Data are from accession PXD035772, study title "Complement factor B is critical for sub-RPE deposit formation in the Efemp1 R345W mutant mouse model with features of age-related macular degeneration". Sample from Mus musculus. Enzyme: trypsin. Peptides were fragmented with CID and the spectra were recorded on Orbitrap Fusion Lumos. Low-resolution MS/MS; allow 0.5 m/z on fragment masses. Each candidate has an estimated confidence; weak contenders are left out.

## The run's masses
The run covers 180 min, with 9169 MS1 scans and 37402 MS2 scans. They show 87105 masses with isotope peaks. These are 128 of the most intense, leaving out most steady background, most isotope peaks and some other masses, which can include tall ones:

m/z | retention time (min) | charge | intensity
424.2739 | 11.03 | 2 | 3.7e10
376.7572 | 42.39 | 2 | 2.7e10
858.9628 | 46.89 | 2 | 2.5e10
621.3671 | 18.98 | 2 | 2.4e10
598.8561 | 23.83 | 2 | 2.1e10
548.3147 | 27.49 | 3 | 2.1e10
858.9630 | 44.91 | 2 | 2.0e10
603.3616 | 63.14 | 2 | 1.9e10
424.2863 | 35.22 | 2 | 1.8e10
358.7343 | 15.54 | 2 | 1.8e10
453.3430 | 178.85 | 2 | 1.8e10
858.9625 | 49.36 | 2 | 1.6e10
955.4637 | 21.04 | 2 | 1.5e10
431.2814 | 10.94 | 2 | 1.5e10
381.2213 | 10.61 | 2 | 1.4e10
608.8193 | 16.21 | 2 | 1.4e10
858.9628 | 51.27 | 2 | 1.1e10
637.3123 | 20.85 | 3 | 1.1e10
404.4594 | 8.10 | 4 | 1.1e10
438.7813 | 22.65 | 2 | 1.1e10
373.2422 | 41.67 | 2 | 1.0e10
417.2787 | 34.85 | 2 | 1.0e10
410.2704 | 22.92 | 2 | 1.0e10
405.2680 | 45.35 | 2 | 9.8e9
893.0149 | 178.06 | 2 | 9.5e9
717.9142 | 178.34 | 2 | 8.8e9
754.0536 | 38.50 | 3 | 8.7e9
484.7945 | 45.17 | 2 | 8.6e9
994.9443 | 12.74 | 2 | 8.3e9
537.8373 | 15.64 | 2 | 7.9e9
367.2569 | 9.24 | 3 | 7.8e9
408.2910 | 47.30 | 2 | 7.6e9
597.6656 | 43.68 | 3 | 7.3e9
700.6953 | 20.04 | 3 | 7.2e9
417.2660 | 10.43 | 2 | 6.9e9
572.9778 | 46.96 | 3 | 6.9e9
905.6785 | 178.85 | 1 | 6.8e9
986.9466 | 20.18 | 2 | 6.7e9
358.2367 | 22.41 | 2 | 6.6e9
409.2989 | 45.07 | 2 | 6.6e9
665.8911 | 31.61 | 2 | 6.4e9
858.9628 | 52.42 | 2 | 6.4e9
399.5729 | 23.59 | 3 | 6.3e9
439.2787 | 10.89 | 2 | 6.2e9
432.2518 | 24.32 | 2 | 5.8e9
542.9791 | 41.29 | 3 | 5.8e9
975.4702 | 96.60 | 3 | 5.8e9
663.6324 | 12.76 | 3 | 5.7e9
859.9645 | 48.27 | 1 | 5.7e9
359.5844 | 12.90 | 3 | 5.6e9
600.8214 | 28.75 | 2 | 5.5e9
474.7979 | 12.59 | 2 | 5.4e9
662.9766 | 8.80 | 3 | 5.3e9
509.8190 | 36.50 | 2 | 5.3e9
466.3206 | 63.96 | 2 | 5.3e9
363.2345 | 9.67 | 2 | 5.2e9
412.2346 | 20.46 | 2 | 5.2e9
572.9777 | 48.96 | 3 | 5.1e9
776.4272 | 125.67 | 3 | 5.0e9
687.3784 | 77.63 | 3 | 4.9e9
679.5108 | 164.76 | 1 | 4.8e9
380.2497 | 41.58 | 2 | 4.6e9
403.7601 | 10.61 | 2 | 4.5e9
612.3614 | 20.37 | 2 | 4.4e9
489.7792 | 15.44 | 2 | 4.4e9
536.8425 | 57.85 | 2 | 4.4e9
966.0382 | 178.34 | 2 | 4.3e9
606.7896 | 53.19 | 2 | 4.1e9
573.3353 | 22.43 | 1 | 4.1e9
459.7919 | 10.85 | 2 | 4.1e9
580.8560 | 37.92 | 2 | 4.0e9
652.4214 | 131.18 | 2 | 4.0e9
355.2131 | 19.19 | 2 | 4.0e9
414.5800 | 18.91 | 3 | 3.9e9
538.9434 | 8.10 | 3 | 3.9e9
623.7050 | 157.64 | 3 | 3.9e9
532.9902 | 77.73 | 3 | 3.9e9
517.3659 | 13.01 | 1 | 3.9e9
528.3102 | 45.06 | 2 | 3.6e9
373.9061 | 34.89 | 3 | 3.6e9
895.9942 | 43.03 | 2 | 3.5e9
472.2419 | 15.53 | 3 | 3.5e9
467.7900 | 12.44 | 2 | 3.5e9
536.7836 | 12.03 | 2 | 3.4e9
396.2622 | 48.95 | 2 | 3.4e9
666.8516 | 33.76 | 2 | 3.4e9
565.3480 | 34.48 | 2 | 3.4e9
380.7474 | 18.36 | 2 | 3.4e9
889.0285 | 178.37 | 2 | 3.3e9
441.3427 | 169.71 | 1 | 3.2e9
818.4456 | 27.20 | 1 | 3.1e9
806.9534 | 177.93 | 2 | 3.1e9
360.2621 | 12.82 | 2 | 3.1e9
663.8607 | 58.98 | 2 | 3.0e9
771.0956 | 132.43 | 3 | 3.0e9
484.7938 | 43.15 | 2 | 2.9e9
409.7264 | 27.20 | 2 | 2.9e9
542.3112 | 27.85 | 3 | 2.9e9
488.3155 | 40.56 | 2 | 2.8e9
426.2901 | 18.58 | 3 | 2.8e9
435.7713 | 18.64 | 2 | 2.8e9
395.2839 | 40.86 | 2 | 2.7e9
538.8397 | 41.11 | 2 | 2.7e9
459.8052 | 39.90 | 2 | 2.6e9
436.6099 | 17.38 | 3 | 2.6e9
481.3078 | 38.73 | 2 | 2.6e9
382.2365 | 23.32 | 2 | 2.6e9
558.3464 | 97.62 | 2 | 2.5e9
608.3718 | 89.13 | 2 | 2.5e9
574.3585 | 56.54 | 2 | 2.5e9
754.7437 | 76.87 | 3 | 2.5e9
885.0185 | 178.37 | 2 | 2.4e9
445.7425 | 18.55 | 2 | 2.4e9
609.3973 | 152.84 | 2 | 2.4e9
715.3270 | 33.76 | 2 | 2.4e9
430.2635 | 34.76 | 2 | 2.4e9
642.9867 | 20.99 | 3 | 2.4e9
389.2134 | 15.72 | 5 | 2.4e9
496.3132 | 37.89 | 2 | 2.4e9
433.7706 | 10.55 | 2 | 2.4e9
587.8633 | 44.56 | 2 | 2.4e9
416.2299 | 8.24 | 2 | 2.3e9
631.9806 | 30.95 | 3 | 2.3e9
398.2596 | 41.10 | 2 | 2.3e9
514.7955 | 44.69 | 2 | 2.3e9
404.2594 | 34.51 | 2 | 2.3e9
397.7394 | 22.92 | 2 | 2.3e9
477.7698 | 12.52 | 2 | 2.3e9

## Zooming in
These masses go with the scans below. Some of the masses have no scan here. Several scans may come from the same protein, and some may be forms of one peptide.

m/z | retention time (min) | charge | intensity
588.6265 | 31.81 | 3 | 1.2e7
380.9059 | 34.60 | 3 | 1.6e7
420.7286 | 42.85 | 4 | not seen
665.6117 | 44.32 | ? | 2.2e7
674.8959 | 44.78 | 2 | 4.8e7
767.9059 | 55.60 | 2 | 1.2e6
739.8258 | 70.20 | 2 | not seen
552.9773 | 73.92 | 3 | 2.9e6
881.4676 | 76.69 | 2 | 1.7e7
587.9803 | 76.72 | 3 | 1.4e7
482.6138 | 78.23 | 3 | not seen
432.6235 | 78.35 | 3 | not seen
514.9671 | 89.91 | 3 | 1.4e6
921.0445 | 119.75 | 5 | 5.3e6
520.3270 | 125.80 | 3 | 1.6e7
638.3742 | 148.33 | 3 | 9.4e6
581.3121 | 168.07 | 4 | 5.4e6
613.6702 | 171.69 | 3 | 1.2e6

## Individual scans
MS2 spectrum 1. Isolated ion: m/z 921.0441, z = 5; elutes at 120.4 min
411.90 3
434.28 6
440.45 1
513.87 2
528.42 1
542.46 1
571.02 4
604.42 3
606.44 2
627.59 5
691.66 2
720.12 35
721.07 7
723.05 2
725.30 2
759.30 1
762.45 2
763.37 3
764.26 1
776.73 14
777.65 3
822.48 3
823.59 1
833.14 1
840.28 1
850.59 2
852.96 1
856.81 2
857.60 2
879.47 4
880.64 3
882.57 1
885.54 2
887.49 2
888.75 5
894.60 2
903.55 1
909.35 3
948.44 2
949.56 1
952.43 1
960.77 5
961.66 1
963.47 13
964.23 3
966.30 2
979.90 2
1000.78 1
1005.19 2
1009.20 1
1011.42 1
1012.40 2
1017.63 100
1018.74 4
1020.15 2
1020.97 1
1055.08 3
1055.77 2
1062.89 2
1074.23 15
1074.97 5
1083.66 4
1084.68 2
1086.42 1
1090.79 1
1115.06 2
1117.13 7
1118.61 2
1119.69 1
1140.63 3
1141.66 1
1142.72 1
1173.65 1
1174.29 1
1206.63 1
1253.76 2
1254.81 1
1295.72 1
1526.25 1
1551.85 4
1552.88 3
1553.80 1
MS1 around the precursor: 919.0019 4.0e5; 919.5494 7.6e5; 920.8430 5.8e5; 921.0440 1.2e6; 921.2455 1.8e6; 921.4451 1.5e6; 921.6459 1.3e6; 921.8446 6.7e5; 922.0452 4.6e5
Peptide call: no reliable match

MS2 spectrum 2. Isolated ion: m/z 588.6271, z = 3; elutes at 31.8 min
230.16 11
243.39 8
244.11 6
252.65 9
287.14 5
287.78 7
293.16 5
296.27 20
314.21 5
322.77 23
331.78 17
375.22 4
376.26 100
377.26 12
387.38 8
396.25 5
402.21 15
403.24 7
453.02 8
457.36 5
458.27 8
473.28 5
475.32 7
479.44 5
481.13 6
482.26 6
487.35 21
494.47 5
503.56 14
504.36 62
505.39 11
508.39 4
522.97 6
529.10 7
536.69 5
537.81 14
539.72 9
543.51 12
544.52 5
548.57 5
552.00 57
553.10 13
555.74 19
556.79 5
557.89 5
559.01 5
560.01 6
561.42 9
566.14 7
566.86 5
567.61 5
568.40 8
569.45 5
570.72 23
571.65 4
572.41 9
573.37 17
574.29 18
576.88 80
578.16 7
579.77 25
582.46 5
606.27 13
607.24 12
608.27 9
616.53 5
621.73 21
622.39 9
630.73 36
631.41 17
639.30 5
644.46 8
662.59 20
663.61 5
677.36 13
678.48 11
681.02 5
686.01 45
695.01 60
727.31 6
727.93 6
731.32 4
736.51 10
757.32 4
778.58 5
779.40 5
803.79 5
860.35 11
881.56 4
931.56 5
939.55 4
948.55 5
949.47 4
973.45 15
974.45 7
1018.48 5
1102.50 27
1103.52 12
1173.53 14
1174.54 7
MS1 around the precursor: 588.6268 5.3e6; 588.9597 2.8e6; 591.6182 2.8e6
Peptide call: YEETHAELEASQK[+229.1629] (confidence 0.99)
Identified fragments:
y1: 376.26
y2: 504.36
b12^2: 695.01
b9^2: 552.00
b12-H2O^2: 686.01
b11^2: 630.73
b9: 1102.50
y9^2 or b11-H2O^2: 621.73
b8^2 or y2-NH3: 487.35
y3^2: 296.27
y3-H2O: 573.37
y4^2: 331.78
b8: 973.45
b10: 1173.53
b9 iso1: 1103.52
y1 iso1: 377.26
b7: 860.35
y2 iso1: 505.39
y11^2: 736.51
y2^2: 252.65
y4-H2O: 644.46
b10 iso1: 1174.54
b8 iso1: 974.45
b2: 293.16
b6: 731.32

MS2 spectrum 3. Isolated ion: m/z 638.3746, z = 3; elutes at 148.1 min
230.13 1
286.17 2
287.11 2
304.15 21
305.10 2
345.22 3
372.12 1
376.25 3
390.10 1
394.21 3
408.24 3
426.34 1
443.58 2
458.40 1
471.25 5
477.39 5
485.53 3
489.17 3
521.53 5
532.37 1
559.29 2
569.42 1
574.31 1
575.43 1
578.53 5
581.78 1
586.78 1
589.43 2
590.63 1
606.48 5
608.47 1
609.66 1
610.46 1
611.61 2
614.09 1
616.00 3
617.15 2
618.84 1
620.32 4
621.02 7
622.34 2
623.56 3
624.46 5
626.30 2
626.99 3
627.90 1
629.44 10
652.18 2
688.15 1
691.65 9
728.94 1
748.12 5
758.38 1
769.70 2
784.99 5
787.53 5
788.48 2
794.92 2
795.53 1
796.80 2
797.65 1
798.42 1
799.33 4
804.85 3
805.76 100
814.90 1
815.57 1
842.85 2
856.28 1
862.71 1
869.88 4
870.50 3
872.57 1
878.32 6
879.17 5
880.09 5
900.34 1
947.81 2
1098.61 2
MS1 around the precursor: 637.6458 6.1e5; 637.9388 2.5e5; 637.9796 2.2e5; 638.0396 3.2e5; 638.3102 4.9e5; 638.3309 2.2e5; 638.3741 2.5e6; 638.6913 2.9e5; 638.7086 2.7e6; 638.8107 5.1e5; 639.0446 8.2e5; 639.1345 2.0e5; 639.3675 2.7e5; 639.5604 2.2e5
Peptide call: [+229.1629]-DLK[+229.1629]PENLLLDER (confidence 0.85); [+229.1629]-DIK[+229.1629]PENLLLDER (confidence 0.10)
Mass alone cannot separate the I and L versions.
Identified fragments (best match):
b10^2: 805.76
y2: 304.15
b8^2: 691.65
y11^2: 784.99
a3: 787.53
b9^2: 748.12
b6^2: 578.53
b5^2: 521.53
b1: 345.22
b3^2: 408.24

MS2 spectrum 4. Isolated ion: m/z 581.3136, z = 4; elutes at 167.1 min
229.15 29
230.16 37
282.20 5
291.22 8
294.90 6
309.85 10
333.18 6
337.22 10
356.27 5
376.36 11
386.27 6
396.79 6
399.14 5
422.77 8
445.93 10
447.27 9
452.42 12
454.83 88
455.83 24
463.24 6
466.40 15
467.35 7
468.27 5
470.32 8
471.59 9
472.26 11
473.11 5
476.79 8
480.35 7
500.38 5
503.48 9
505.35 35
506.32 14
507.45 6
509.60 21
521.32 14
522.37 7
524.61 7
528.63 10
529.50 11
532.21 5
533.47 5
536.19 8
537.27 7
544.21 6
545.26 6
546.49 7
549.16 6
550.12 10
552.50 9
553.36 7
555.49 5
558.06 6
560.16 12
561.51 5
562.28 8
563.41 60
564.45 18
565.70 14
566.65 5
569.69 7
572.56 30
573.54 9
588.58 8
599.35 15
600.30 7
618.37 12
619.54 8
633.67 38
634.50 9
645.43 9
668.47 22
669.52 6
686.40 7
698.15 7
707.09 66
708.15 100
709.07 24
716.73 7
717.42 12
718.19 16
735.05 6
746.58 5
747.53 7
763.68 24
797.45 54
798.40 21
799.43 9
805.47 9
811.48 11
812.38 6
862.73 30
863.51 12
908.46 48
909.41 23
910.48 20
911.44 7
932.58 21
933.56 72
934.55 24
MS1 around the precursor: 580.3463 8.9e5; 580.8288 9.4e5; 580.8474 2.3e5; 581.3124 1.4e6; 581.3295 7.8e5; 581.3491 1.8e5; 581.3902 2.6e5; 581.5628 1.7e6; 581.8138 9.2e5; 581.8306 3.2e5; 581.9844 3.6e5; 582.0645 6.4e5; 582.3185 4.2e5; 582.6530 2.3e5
Peptide call: [+229.1629]-FGSFEIFK[+229.1629]PPDEHTGR (confidence 0.99)
Identified fragments:
b8^2: 708.15
y8^2: 454.83
y10^2: 707.09
b5: 797.45
y8: 908.46
y9^2: 633.67
b11^2: 862.73
y11^2: 763.68
y8 iso1: 909.41
b4: 668.47
y11^3: 509.60
b5 iso1: 798.40
y5: 599.35
b3: 521.32
y7: 811.48
y4: 470.32
y5 iso1: 600.30
b4 iso1: 669.52
y3: 333.18
y7 iso1: 812.38

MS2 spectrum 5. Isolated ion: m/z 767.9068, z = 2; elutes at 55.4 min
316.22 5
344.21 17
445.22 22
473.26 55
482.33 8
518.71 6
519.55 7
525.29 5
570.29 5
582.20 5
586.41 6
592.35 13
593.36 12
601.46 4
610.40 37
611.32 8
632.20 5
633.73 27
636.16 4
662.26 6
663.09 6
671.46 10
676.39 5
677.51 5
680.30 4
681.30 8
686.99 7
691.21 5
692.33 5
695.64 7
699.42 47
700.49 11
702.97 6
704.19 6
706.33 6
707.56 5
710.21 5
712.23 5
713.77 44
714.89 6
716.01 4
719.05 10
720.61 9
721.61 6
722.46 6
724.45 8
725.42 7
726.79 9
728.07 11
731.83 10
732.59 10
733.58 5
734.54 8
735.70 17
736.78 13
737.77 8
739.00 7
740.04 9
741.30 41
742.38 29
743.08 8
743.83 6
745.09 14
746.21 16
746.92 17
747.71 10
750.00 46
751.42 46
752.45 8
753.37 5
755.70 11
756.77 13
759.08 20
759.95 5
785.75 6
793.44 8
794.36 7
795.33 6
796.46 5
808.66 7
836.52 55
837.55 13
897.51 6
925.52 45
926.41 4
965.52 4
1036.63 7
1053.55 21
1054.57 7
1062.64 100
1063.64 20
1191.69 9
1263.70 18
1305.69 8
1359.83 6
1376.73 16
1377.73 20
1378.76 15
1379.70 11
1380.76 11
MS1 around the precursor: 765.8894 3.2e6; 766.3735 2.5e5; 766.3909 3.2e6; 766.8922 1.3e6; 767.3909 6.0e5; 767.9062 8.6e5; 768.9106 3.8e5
Peptide call: [+229.1629]-NEPEPEQPIPR (confidence 0.99)
Identified fragments:
y9: 1062.64
y7: 836.52
b2: 473.26
b4: 699.42
b6: 925.52
y5: 610.40
a2: 445.22
b7: 1053.55
y9 iso1: 1063.64
p-H2O^2: 759.08
b9: 1263.70
b1: 344.21
y7 iso1: 837.55
b4 iso1: 700.49
a4: 671.46
y10: 1191.69
y4: 482.33
b4-H2O: 681.30
y5 iso1: 611.32
b7-NH3: 1036.63
b7 iso1: 1054.57
y6-NH3: 722.46
a6: 897.51
b3: 570.29
b5: 796.46
a1: 316.22
b6 iso1: 926.41
y8: 965.52

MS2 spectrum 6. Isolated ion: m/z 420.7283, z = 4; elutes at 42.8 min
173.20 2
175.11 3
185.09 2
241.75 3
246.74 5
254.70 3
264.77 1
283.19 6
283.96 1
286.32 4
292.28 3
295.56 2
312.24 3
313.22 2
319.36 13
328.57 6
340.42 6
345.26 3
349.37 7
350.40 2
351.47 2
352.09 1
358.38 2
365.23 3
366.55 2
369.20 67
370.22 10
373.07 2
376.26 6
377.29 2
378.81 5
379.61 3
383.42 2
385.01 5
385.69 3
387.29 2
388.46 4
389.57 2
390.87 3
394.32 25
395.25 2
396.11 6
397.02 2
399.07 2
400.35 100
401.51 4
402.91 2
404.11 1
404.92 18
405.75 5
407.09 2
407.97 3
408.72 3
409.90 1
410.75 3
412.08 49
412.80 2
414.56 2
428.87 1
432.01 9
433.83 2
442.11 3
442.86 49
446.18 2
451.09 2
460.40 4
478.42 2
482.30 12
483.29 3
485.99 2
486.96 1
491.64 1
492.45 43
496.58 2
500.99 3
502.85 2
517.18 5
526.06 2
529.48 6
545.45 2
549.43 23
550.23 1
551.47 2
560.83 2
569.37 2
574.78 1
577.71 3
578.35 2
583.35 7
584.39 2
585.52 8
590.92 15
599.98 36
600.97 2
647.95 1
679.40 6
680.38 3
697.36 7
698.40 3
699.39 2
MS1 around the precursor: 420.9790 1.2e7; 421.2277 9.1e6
Peptide call: unassigned

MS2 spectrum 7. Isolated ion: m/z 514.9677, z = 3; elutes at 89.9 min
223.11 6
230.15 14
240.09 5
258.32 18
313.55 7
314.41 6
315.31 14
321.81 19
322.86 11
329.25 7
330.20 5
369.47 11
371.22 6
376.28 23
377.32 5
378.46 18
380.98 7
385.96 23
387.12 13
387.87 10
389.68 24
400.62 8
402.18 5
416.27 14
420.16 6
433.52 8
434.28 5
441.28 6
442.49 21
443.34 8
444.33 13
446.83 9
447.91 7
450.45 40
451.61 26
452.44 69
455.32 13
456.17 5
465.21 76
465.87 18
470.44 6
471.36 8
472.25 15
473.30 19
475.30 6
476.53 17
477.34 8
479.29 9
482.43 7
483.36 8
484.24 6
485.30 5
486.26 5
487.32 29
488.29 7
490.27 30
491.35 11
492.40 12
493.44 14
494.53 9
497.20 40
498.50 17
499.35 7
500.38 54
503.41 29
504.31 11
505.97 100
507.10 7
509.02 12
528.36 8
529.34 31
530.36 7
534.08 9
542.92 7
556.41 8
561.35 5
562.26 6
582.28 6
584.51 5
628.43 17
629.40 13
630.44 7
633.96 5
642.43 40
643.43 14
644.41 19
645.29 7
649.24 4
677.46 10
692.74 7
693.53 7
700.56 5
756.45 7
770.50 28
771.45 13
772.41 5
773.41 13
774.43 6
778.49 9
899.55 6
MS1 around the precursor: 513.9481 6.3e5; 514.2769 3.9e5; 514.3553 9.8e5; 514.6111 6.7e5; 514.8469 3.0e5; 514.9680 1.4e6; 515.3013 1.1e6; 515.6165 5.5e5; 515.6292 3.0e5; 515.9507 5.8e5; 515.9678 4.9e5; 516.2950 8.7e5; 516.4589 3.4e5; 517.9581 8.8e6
Peptide call: [+229.1629]-QTALQQEARIR (confidence 0.99)
Identified fragments:
b7-H2O^2: 505.97
b6^2: 450.45
y4-H2O: 497.20
y5: 644.41
y4^2 or y6^3: 258.32
b9^2: 628.43
y3: 444.33
y5 iso1: 645.29
y9^2: 542.92
b6: 899.55

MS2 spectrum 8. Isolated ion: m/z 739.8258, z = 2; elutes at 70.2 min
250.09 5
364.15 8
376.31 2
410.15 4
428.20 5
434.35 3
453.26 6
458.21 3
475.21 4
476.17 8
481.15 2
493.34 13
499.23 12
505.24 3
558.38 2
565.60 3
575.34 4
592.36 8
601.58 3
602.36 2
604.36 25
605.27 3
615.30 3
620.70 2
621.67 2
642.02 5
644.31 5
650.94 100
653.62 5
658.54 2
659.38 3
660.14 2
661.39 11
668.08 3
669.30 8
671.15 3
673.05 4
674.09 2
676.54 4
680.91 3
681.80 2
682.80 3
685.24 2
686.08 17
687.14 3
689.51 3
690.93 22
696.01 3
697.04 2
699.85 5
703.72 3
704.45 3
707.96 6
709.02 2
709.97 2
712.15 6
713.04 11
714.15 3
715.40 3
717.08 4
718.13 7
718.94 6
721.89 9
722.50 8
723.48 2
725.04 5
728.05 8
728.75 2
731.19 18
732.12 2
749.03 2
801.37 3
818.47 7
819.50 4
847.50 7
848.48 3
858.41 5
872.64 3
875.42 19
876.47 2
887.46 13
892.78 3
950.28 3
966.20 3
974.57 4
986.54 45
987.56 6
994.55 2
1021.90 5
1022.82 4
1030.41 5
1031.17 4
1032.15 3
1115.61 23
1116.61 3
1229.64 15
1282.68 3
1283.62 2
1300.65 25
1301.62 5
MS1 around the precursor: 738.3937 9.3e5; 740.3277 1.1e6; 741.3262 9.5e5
Peptide call: [+229.1629]-DC[+57.0215]VGPEVENAC[+57.0215] (confidence 0.99)
Identified fragments:
b7: 986.54
b10: 1300.65
b3: 604.36
b8: 1115.61
y8: 875.42
p-H2O^2: 731.19
b9: 1229.64
b6: 887.46
y4: 493.34
b4: 661.39
y4-NH3: 476.17
y3: 364.15
y5: 592.36
y7: 818.47
b7 iso1: 987.56
y8-NH3: 858.41
b10 iso1: 1301.62
y2: 250.09
y9: 974.57
y4-H2O: 475.21
y7 iso1: 819.50
b3 iso1: 605.27
b2: 505.24
y7-NH3: 801.37
b10-H2O: 1282.68
y8 iso1: 876.47

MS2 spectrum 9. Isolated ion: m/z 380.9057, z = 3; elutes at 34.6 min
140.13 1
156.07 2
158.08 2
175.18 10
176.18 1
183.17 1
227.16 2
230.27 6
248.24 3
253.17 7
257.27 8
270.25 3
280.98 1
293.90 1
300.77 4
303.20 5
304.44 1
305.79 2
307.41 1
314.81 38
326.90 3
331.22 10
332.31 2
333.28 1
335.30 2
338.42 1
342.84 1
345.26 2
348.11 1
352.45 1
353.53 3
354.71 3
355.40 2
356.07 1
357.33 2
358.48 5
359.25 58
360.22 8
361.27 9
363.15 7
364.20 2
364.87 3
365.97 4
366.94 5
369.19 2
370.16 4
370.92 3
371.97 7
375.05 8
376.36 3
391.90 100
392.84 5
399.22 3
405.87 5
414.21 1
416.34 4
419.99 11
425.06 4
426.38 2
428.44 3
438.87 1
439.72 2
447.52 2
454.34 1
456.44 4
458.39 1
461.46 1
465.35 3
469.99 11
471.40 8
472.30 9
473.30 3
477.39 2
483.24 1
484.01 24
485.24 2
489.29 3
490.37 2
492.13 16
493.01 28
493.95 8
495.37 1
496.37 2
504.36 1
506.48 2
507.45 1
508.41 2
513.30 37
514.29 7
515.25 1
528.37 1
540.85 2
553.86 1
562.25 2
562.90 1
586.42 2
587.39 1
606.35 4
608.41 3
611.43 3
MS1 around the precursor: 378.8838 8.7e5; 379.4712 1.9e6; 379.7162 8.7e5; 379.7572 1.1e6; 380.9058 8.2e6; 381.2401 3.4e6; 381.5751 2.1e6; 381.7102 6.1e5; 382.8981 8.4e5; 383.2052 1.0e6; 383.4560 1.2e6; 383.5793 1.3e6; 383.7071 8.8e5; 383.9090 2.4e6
Peptide call: [+229.1629]-EIRPLQR (confidence 0.99)
Identified fragments:
y6^2: 391.90
b1: 359.25
b3^2: 314.81
y4: 513.30
b6^2: 484.01
b5^2: 419.99
a1: 331.22
y1: 175.18
b2: 472.30
p-H2O^3: 375.05
b1 iso1: 360.22
y4 iso1: 514.29
y2: 303.20
y3: 416.34
b3-NH3: 611.43
b2 iso1: 473.30

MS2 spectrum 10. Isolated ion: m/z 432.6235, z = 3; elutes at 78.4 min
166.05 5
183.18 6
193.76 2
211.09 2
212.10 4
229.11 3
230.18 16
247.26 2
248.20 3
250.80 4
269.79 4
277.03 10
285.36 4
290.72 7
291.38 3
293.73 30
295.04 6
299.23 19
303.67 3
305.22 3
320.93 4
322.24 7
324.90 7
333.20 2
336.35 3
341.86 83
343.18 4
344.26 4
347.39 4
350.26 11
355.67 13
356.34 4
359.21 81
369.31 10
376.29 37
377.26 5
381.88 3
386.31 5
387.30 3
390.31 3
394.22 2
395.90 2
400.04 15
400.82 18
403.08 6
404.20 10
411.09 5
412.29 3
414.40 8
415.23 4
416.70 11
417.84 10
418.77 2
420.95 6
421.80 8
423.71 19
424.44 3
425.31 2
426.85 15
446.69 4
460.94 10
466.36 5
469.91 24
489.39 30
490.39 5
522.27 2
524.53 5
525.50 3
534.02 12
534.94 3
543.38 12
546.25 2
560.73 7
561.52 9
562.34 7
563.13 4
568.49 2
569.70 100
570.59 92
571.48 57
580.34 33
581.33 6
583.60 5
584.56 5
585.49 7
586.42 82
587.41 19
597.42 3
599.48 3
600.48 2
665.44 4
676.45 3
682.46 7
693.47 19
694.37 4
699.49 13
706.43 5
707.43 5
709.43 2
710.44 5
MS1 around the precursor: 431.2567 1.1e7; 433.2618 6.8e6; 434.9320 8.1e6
Peptide call: [+229.1629]-RPNLPLK[+229.1629] (confidence 0.60)
Identified fragments:
y3: 586.42
y1: 376.29
b3-NH3: 580.34
y3^2: 293.73
y2: 489.39
y3 iso1: 587.41
b3^2: 299.23
p-H2O^3: 426.85
b4^2: 355.67
y4: 699.49
y4^2: 350.26
b5^2: 404.20
b6^2: 460.94
b3-NH3 iso1: 581.33
b1: 386.31
y1 iso1: 377.26
y2 iso1: 490.39
b4: 710.44
b3: 597.42

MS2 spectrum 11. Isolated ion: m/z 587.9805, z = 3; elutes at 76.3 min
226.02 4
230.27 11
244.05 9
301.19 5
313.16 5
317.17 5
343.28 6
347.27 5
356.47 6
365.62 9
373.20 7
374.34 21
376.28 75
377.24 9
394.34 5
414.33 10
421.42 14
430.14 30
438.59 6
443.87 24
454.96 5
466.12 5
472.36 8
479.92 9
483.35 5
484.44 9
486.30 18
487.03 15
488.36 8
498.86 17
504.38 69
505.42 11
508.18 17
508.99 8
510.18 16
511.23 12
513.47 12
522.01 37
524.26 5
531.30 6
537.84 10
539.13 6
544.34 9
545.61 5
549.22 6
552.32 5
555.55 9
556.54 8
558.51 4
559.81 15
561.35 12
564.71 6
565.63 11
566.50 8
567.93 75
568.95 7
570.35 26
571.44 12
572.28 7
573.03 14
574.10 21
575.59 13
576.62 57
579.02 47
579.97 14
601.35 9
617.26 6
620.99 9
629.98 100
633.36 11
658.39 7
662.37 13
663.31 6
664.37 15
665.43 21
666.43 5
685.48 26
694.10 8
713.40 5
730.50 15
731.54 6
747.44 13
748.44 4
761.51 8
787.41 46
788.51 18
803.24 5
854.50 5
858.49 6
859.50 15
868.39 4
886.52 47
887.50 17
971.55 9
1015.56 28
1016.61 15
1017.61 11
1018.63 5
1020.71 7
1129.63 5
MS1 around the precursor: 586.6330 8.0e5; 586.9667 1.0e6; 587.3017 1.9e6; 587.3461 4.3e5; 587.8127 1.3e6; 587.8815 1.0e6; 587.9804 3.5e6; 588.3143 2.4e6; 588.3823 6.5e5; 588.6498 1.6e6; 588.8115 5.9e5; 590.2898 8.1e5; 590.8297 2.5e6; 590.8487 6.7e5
Peptide call: [+229.1629]-ELEGEVENEQK[+229.1629] (confidence 0.99)
Identified fragments:
b9^2: 629.98
y1: 376.28
y2: 504.38
b6: 886.52
b5: 787.41
b7: 1015.56
b6^2: 443.87
y4^2: 374.34
b5 iso1: 788.51
b6 iso1: 887.50
y5-NH3: 859.50
b7 iso1: 1016.61
y4: 747.44
b8^2: 565.63
y2 iso1: 505.42
y3: 633.36
y1 iso1: 377.24
b9-H2O^2: 620.99
b3: 601.35
y6^2: 488.36
b2: 472.36
b4: 658.39
b8: 1129.63
b5^2: 394.34
y4 iso1: 748.44

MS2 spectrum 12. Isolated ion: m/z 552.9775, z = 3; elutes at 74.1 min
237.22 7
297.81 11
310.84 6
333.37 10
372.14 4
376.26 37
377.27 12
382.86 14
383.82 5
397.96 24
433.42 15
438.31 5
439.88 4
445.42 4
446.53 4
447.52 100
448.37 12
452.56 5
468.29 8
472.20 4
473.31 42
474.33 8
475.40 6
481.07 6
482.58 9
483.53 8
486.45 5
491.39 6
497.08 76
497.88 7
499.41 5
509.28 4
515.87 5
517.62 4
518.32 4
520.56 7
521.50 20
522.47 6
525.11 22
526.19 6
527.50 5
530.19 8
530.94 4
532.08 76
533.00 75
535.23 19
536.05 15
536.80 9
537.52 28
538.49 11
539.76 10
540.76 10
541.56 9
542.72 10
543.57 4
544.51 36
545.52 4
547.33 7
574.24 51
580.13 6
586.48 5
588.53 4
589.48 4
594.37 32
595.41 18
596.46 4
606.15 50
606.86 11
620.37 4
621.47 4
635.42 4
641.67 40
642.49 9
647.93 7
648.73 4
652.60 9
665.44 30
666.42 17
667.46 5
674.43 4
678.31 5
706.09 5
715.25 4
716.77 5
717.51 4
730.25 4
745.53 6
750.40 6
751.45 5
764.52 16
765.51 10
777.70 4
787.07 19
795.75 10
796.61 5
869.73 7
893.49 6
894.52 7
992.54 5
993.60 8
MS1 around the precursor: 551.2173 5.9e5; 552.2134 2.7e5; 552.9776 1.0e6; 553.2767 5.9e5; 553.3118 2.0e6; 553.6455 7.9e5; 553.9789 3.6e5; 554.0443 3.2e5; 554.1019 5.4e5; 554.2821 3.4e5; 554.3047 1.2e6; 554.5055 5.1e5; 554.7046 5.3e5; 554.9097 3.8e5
Peptide call: [+229.1629]-THYYVVAM[+15.9949]AK[+229.1629] (confidence 0.99)
Identified fragments:
b5^2: 447.52
b6^2: 497.08
b7^2: 532.08
b8^2: 606.15
b9^2: 641.67
y1: 376.26
y3: 594.37
y4: 665.44
b4^2: 397.96
y4 iso1: 666.42
y5: 764.52
y5^2: 382.86
y1 iso1: 377.27
y3^2: 297.81
y4^2: 333.37
y5 iso1: 765.51
b2: 468.29
b5: 893.49
b6: 992.54

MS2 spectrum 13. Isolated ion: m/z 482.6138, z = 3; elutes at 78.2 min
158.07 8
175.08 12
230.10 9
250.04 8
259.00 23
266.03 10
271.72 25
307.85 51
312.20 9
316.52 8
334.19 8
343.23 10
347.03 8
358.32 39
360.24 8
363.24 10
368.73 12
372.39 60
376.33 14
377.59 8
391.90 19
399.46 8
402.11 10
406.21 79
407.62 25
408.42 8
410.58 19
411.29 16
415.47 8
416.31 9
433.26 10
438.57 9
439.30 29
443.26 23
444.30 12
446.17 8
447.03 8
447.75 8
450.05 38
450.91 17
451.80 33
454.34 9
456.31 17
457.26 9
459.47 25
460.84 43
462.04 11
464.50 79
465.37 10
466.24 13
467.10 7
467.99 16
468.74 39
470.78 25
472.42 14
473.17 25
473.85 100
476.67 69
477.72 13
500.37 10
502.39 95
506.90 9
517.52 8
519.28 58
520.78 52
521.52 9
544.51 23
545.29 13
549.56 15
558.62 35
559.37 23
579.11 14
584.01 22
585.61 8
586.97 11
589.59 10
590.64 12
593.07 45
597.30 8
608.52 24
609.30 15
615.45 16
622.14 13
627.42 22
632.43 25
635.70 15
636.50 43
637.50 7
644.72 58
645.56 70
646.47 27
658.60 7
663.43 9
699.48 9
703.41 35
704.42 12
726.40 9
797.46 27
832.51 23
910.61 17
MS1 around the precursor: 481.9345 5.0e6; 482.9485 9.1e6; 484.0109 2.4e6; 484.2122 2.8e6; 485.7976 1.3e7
Peptide call: [+229.1629]-LRDEALLGSSR (confidence 0.99)
Identified fragments:
b6^2: 464.50
y4: 406.21
p-H2O^3: 476.67
b4^2: 372.39
y5: 519.28
b7^2: 520.78
b3^2 or y6-H2O^2: 307.85
b9^2: 593.07
b10^2: 636.50
y7: 703.41
y6: 632.43
y8: 832.51
b8^2: 549.56
y1: 175.08
y7 iso1: 704.42
b1: 343.23
b4-NH3: 726.40
b2^2: 250.04
b3-NH3: 597.30

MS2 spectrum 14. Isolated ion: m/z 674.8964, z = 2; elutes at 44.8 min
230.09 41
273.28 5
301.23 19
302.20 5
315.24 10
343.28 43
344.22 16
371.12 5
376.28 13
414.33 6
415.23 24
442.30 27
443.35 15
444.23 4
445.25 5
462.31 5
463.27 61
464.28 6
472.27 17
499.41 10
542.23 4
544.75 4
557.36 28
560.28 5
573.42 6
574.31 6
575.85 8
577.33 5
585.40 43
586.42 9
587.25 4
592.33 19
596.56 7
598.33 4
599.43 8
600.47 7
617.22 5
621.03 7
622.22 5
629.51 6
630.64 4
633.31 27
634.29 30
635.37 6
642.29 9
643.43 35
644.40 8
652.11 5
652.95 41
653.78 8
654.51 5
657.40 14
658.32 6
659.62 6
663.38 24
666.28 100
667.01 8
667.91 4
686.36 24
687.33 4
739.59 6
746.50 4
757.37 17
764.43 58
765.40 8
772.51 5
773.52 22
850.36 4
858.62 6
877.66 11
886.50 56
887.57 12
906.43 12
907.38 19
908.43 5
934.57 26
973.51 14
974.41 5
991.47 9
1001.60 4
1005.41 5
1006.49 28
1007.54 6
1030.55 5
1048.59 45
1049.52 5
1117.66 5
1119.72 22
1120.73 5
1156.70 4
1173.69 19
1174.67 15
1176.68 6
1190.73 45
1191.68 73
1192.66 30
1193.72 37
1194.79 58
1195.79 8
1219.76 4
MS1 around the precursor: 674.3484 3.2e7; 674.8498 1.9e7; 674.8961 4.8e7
Peptide call: [+229.1629]-ANGLTAESK[+229.1629] (confidence 0.99)
Identified fragments:
p-H2O^2: 666.28
y2: 463.27
y5: 764.43
b7: 886.50
y8: 1048.59
b4: 585.40
a4: 557.36
y7: 934.57
b2: 415.23
y4: 663.38
b5: 686.36
y3: 592.33
b1: 301.23
b6: 757.37
b3: 472.27
b8: 973.51
y1: 376.28
b7 iso1: 887.57
y6: 877.66
b4 iso1: 586.42
y5 iso1: 765.40
y3-H2O: 574.31
y2 iso1: 464.28
y8-H2O: 1030.55
b8 iso1: 974.41
y8 iso1: 1049.52
a1: 273.28
y2-H2O: 445.25
b5 iso1: 687.33
y5-H2O: 746.50

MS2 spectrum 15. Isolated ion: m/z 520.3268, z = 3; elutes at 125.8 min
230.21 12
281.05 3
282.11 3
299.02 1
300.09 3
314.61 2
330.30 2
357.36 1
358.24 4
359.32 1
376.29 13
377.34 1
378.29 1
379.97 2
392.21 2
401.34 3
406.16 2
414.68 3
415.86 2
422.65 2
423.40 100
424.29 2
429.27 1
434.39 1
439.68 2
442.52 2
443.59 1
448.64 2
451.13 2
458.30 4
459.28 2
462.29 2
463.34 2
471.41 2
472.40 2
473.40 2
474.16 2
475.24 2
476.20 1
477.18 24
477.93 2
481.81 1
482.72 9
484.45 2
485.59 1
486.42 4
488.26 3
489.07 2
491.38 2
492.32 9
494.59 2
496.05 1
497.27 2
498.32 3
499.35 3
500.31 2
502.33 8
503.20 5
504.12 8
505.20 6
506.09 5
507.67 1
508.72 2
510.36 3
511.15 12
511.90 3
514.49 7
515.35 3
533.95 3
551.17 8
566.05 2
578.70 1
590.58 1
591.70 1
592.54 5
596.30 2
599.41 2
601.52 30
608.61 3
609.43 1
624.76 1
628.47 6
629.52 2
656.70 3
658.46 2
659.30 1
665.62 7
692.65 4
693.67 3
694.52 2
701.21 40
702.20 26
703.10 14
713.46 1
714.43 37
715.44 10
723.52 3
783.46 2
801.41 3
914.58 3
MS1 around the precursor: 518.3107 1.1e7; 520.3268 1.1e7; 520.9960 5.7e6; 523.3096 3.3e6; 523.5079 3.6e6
Peptide call: [+229.1629]-QAGIDSLLRK[+229.1629] (confidence 0.99)
Identified fragments:
y5^2: 423.40
b5: 714.43
y9^2: 601.52
y1: 376.29
b5 iso1: 715.44
b3: 486.42
b6: 801.41
b7: 914.58
b4: 599.41
a1: 330.30
y1 iso1: 377.34

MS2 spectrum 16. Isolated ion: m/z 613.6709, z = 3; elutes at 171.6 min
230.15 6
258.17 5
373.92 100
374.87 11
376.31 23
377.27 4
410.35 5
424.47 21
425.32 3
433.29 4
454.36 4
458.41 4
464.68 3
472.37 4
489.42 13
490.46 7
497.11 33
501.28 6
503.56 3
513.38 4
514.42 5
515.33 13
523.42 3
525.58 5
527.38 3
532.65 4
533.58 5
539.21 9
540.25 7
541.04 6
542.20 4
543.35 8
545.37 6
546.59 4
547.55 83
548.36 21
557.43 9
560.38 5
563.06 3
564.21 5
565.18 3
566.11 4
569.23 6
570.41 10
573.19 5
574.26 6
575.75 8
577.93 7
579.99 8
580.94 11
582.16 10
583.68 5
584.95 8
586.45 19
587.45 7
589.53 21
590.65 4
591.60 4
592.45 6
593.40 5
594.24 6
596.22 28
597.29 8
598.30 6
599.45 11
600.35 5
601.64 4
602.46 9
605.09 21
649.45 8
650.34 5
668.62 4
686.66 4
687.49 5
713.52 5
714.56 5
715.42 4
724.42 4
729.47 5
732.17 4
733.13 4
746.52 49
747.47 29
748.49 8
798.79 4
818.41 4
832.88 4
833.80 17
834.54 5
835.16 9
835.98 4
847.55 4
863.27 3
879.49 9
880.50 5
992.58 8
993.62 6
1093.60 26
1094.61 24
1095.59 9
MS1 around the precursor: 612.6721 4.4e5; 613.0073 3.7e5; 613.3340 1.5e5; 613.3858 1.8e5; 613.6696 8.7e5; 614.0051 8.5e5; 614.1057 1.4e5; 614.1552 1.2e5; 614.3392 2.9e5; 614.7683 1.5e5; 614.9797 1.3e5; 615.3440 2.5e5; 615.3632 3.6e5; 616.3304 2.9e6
Peptide call: [+229.1629]-LDYEEITPC[+57.0215]LK[+229.1629] (confidence 0.99)
Identified fragments:
y4^2: 373.92
b7^2: 547.55
y4: 746.52
b6^2: 497.11
y4 iso1: 747.47
b8^2: 596.22
b7: 1093.60
y1: 376.31
y5^2: 424.47
y2: 489.42
b5: 879.49
b6: 992.58
y3: 649.45
y7^2: 545.37
b6 iso1: 993.62
b5 iso1: 880.50
y4-NH3: 729.47
y1 iso1: 377.27
y5: 847.55
b2: 458.41

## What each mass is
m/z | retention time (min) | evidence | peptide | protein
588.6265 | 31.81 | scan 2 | YEETHAELEASQK[+229.1629] | Myh1 (or a close relative)
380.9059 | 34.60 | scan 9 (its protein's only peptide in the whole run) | [+229.1629]-EIRPLQR | Dmxl1 (rests on one peptide)
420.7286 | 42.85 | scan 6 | unlabelled | -
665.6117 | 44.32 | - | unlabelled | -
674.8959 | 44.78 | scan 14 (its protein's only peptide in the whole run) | [+229.1629]-ANGLTAESK[+229.1629] | Sun2 (rests on one peptide)
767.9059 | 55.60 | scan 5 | [+229.1629]-NEPEPEQPIPR | Brsk2
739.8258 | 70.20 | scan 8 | [+229.1629]-DC[+57.0215]VGPEVENAC[+57.0215] | Pgk1
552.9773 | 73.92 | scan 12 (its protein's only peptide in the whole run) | [+229.1629]-THYYVVAM[+15.9949]AK[+229.1629] | Inhca (rests on one peptide)
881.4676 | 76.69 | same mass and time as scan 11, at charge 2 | [+229.1629]-ELEGEVENEQK[+229.1629] | Myh1 (or a close relative)
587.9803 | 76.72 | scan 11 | [+229.1629]-ELEGEVENEQK[+229.1629] | Myh1 (or a close relative)
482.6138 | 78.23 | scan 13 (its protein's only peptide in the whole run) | [+229.1629]-LRDEALLGSSR | Stap2 (rests on one peptide)
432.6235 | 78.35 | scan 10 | [+229.1629]-RPNLPLK[+229.1629] (uncertain) | -
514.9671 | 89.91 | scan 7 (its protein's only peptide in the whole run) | [+229.1629]-QTALQQEARIR | Nptxr (rests on one peptide)
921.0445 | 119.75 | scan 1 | unlabelled | -
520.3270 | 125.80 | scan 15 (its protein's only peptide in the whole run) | [+229.1629]-QAGIDSLLRK[+229.1629] | Trappc4 (rests on one peptide)
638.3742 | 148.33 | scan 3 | [+229.1629]-DLK[+229.1629]PENLLLDER | Brsk2 (or a close relative)
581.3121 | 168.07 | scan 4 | [+229.1629]-FGSFEIFK[+229.1629]PPDEHTGR | Selenoo
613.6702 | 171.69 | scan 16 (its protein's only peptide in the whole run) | [+229.1629]-LDYEEITPC[+57.0215]LK[+229.1629] | Tbc1d1 (rests on one peptide)

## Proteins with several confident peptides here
- Scans 2 and 11: 2 peptides of Myosin-1 (Myh1, Q5SX40). These scans cover residues 1467-1479 and 1828-1838 of its 1942 residues. Each could also come from a close relative.
- Scans 3 and 5: 2 peptides of Serine/threonine-protein kinase BRSK2 (Brsk2, Q69Z98). These scans cover residues 142-153 and 276-286 of its 735 residues. 1 of the peptides could also come from a close relative.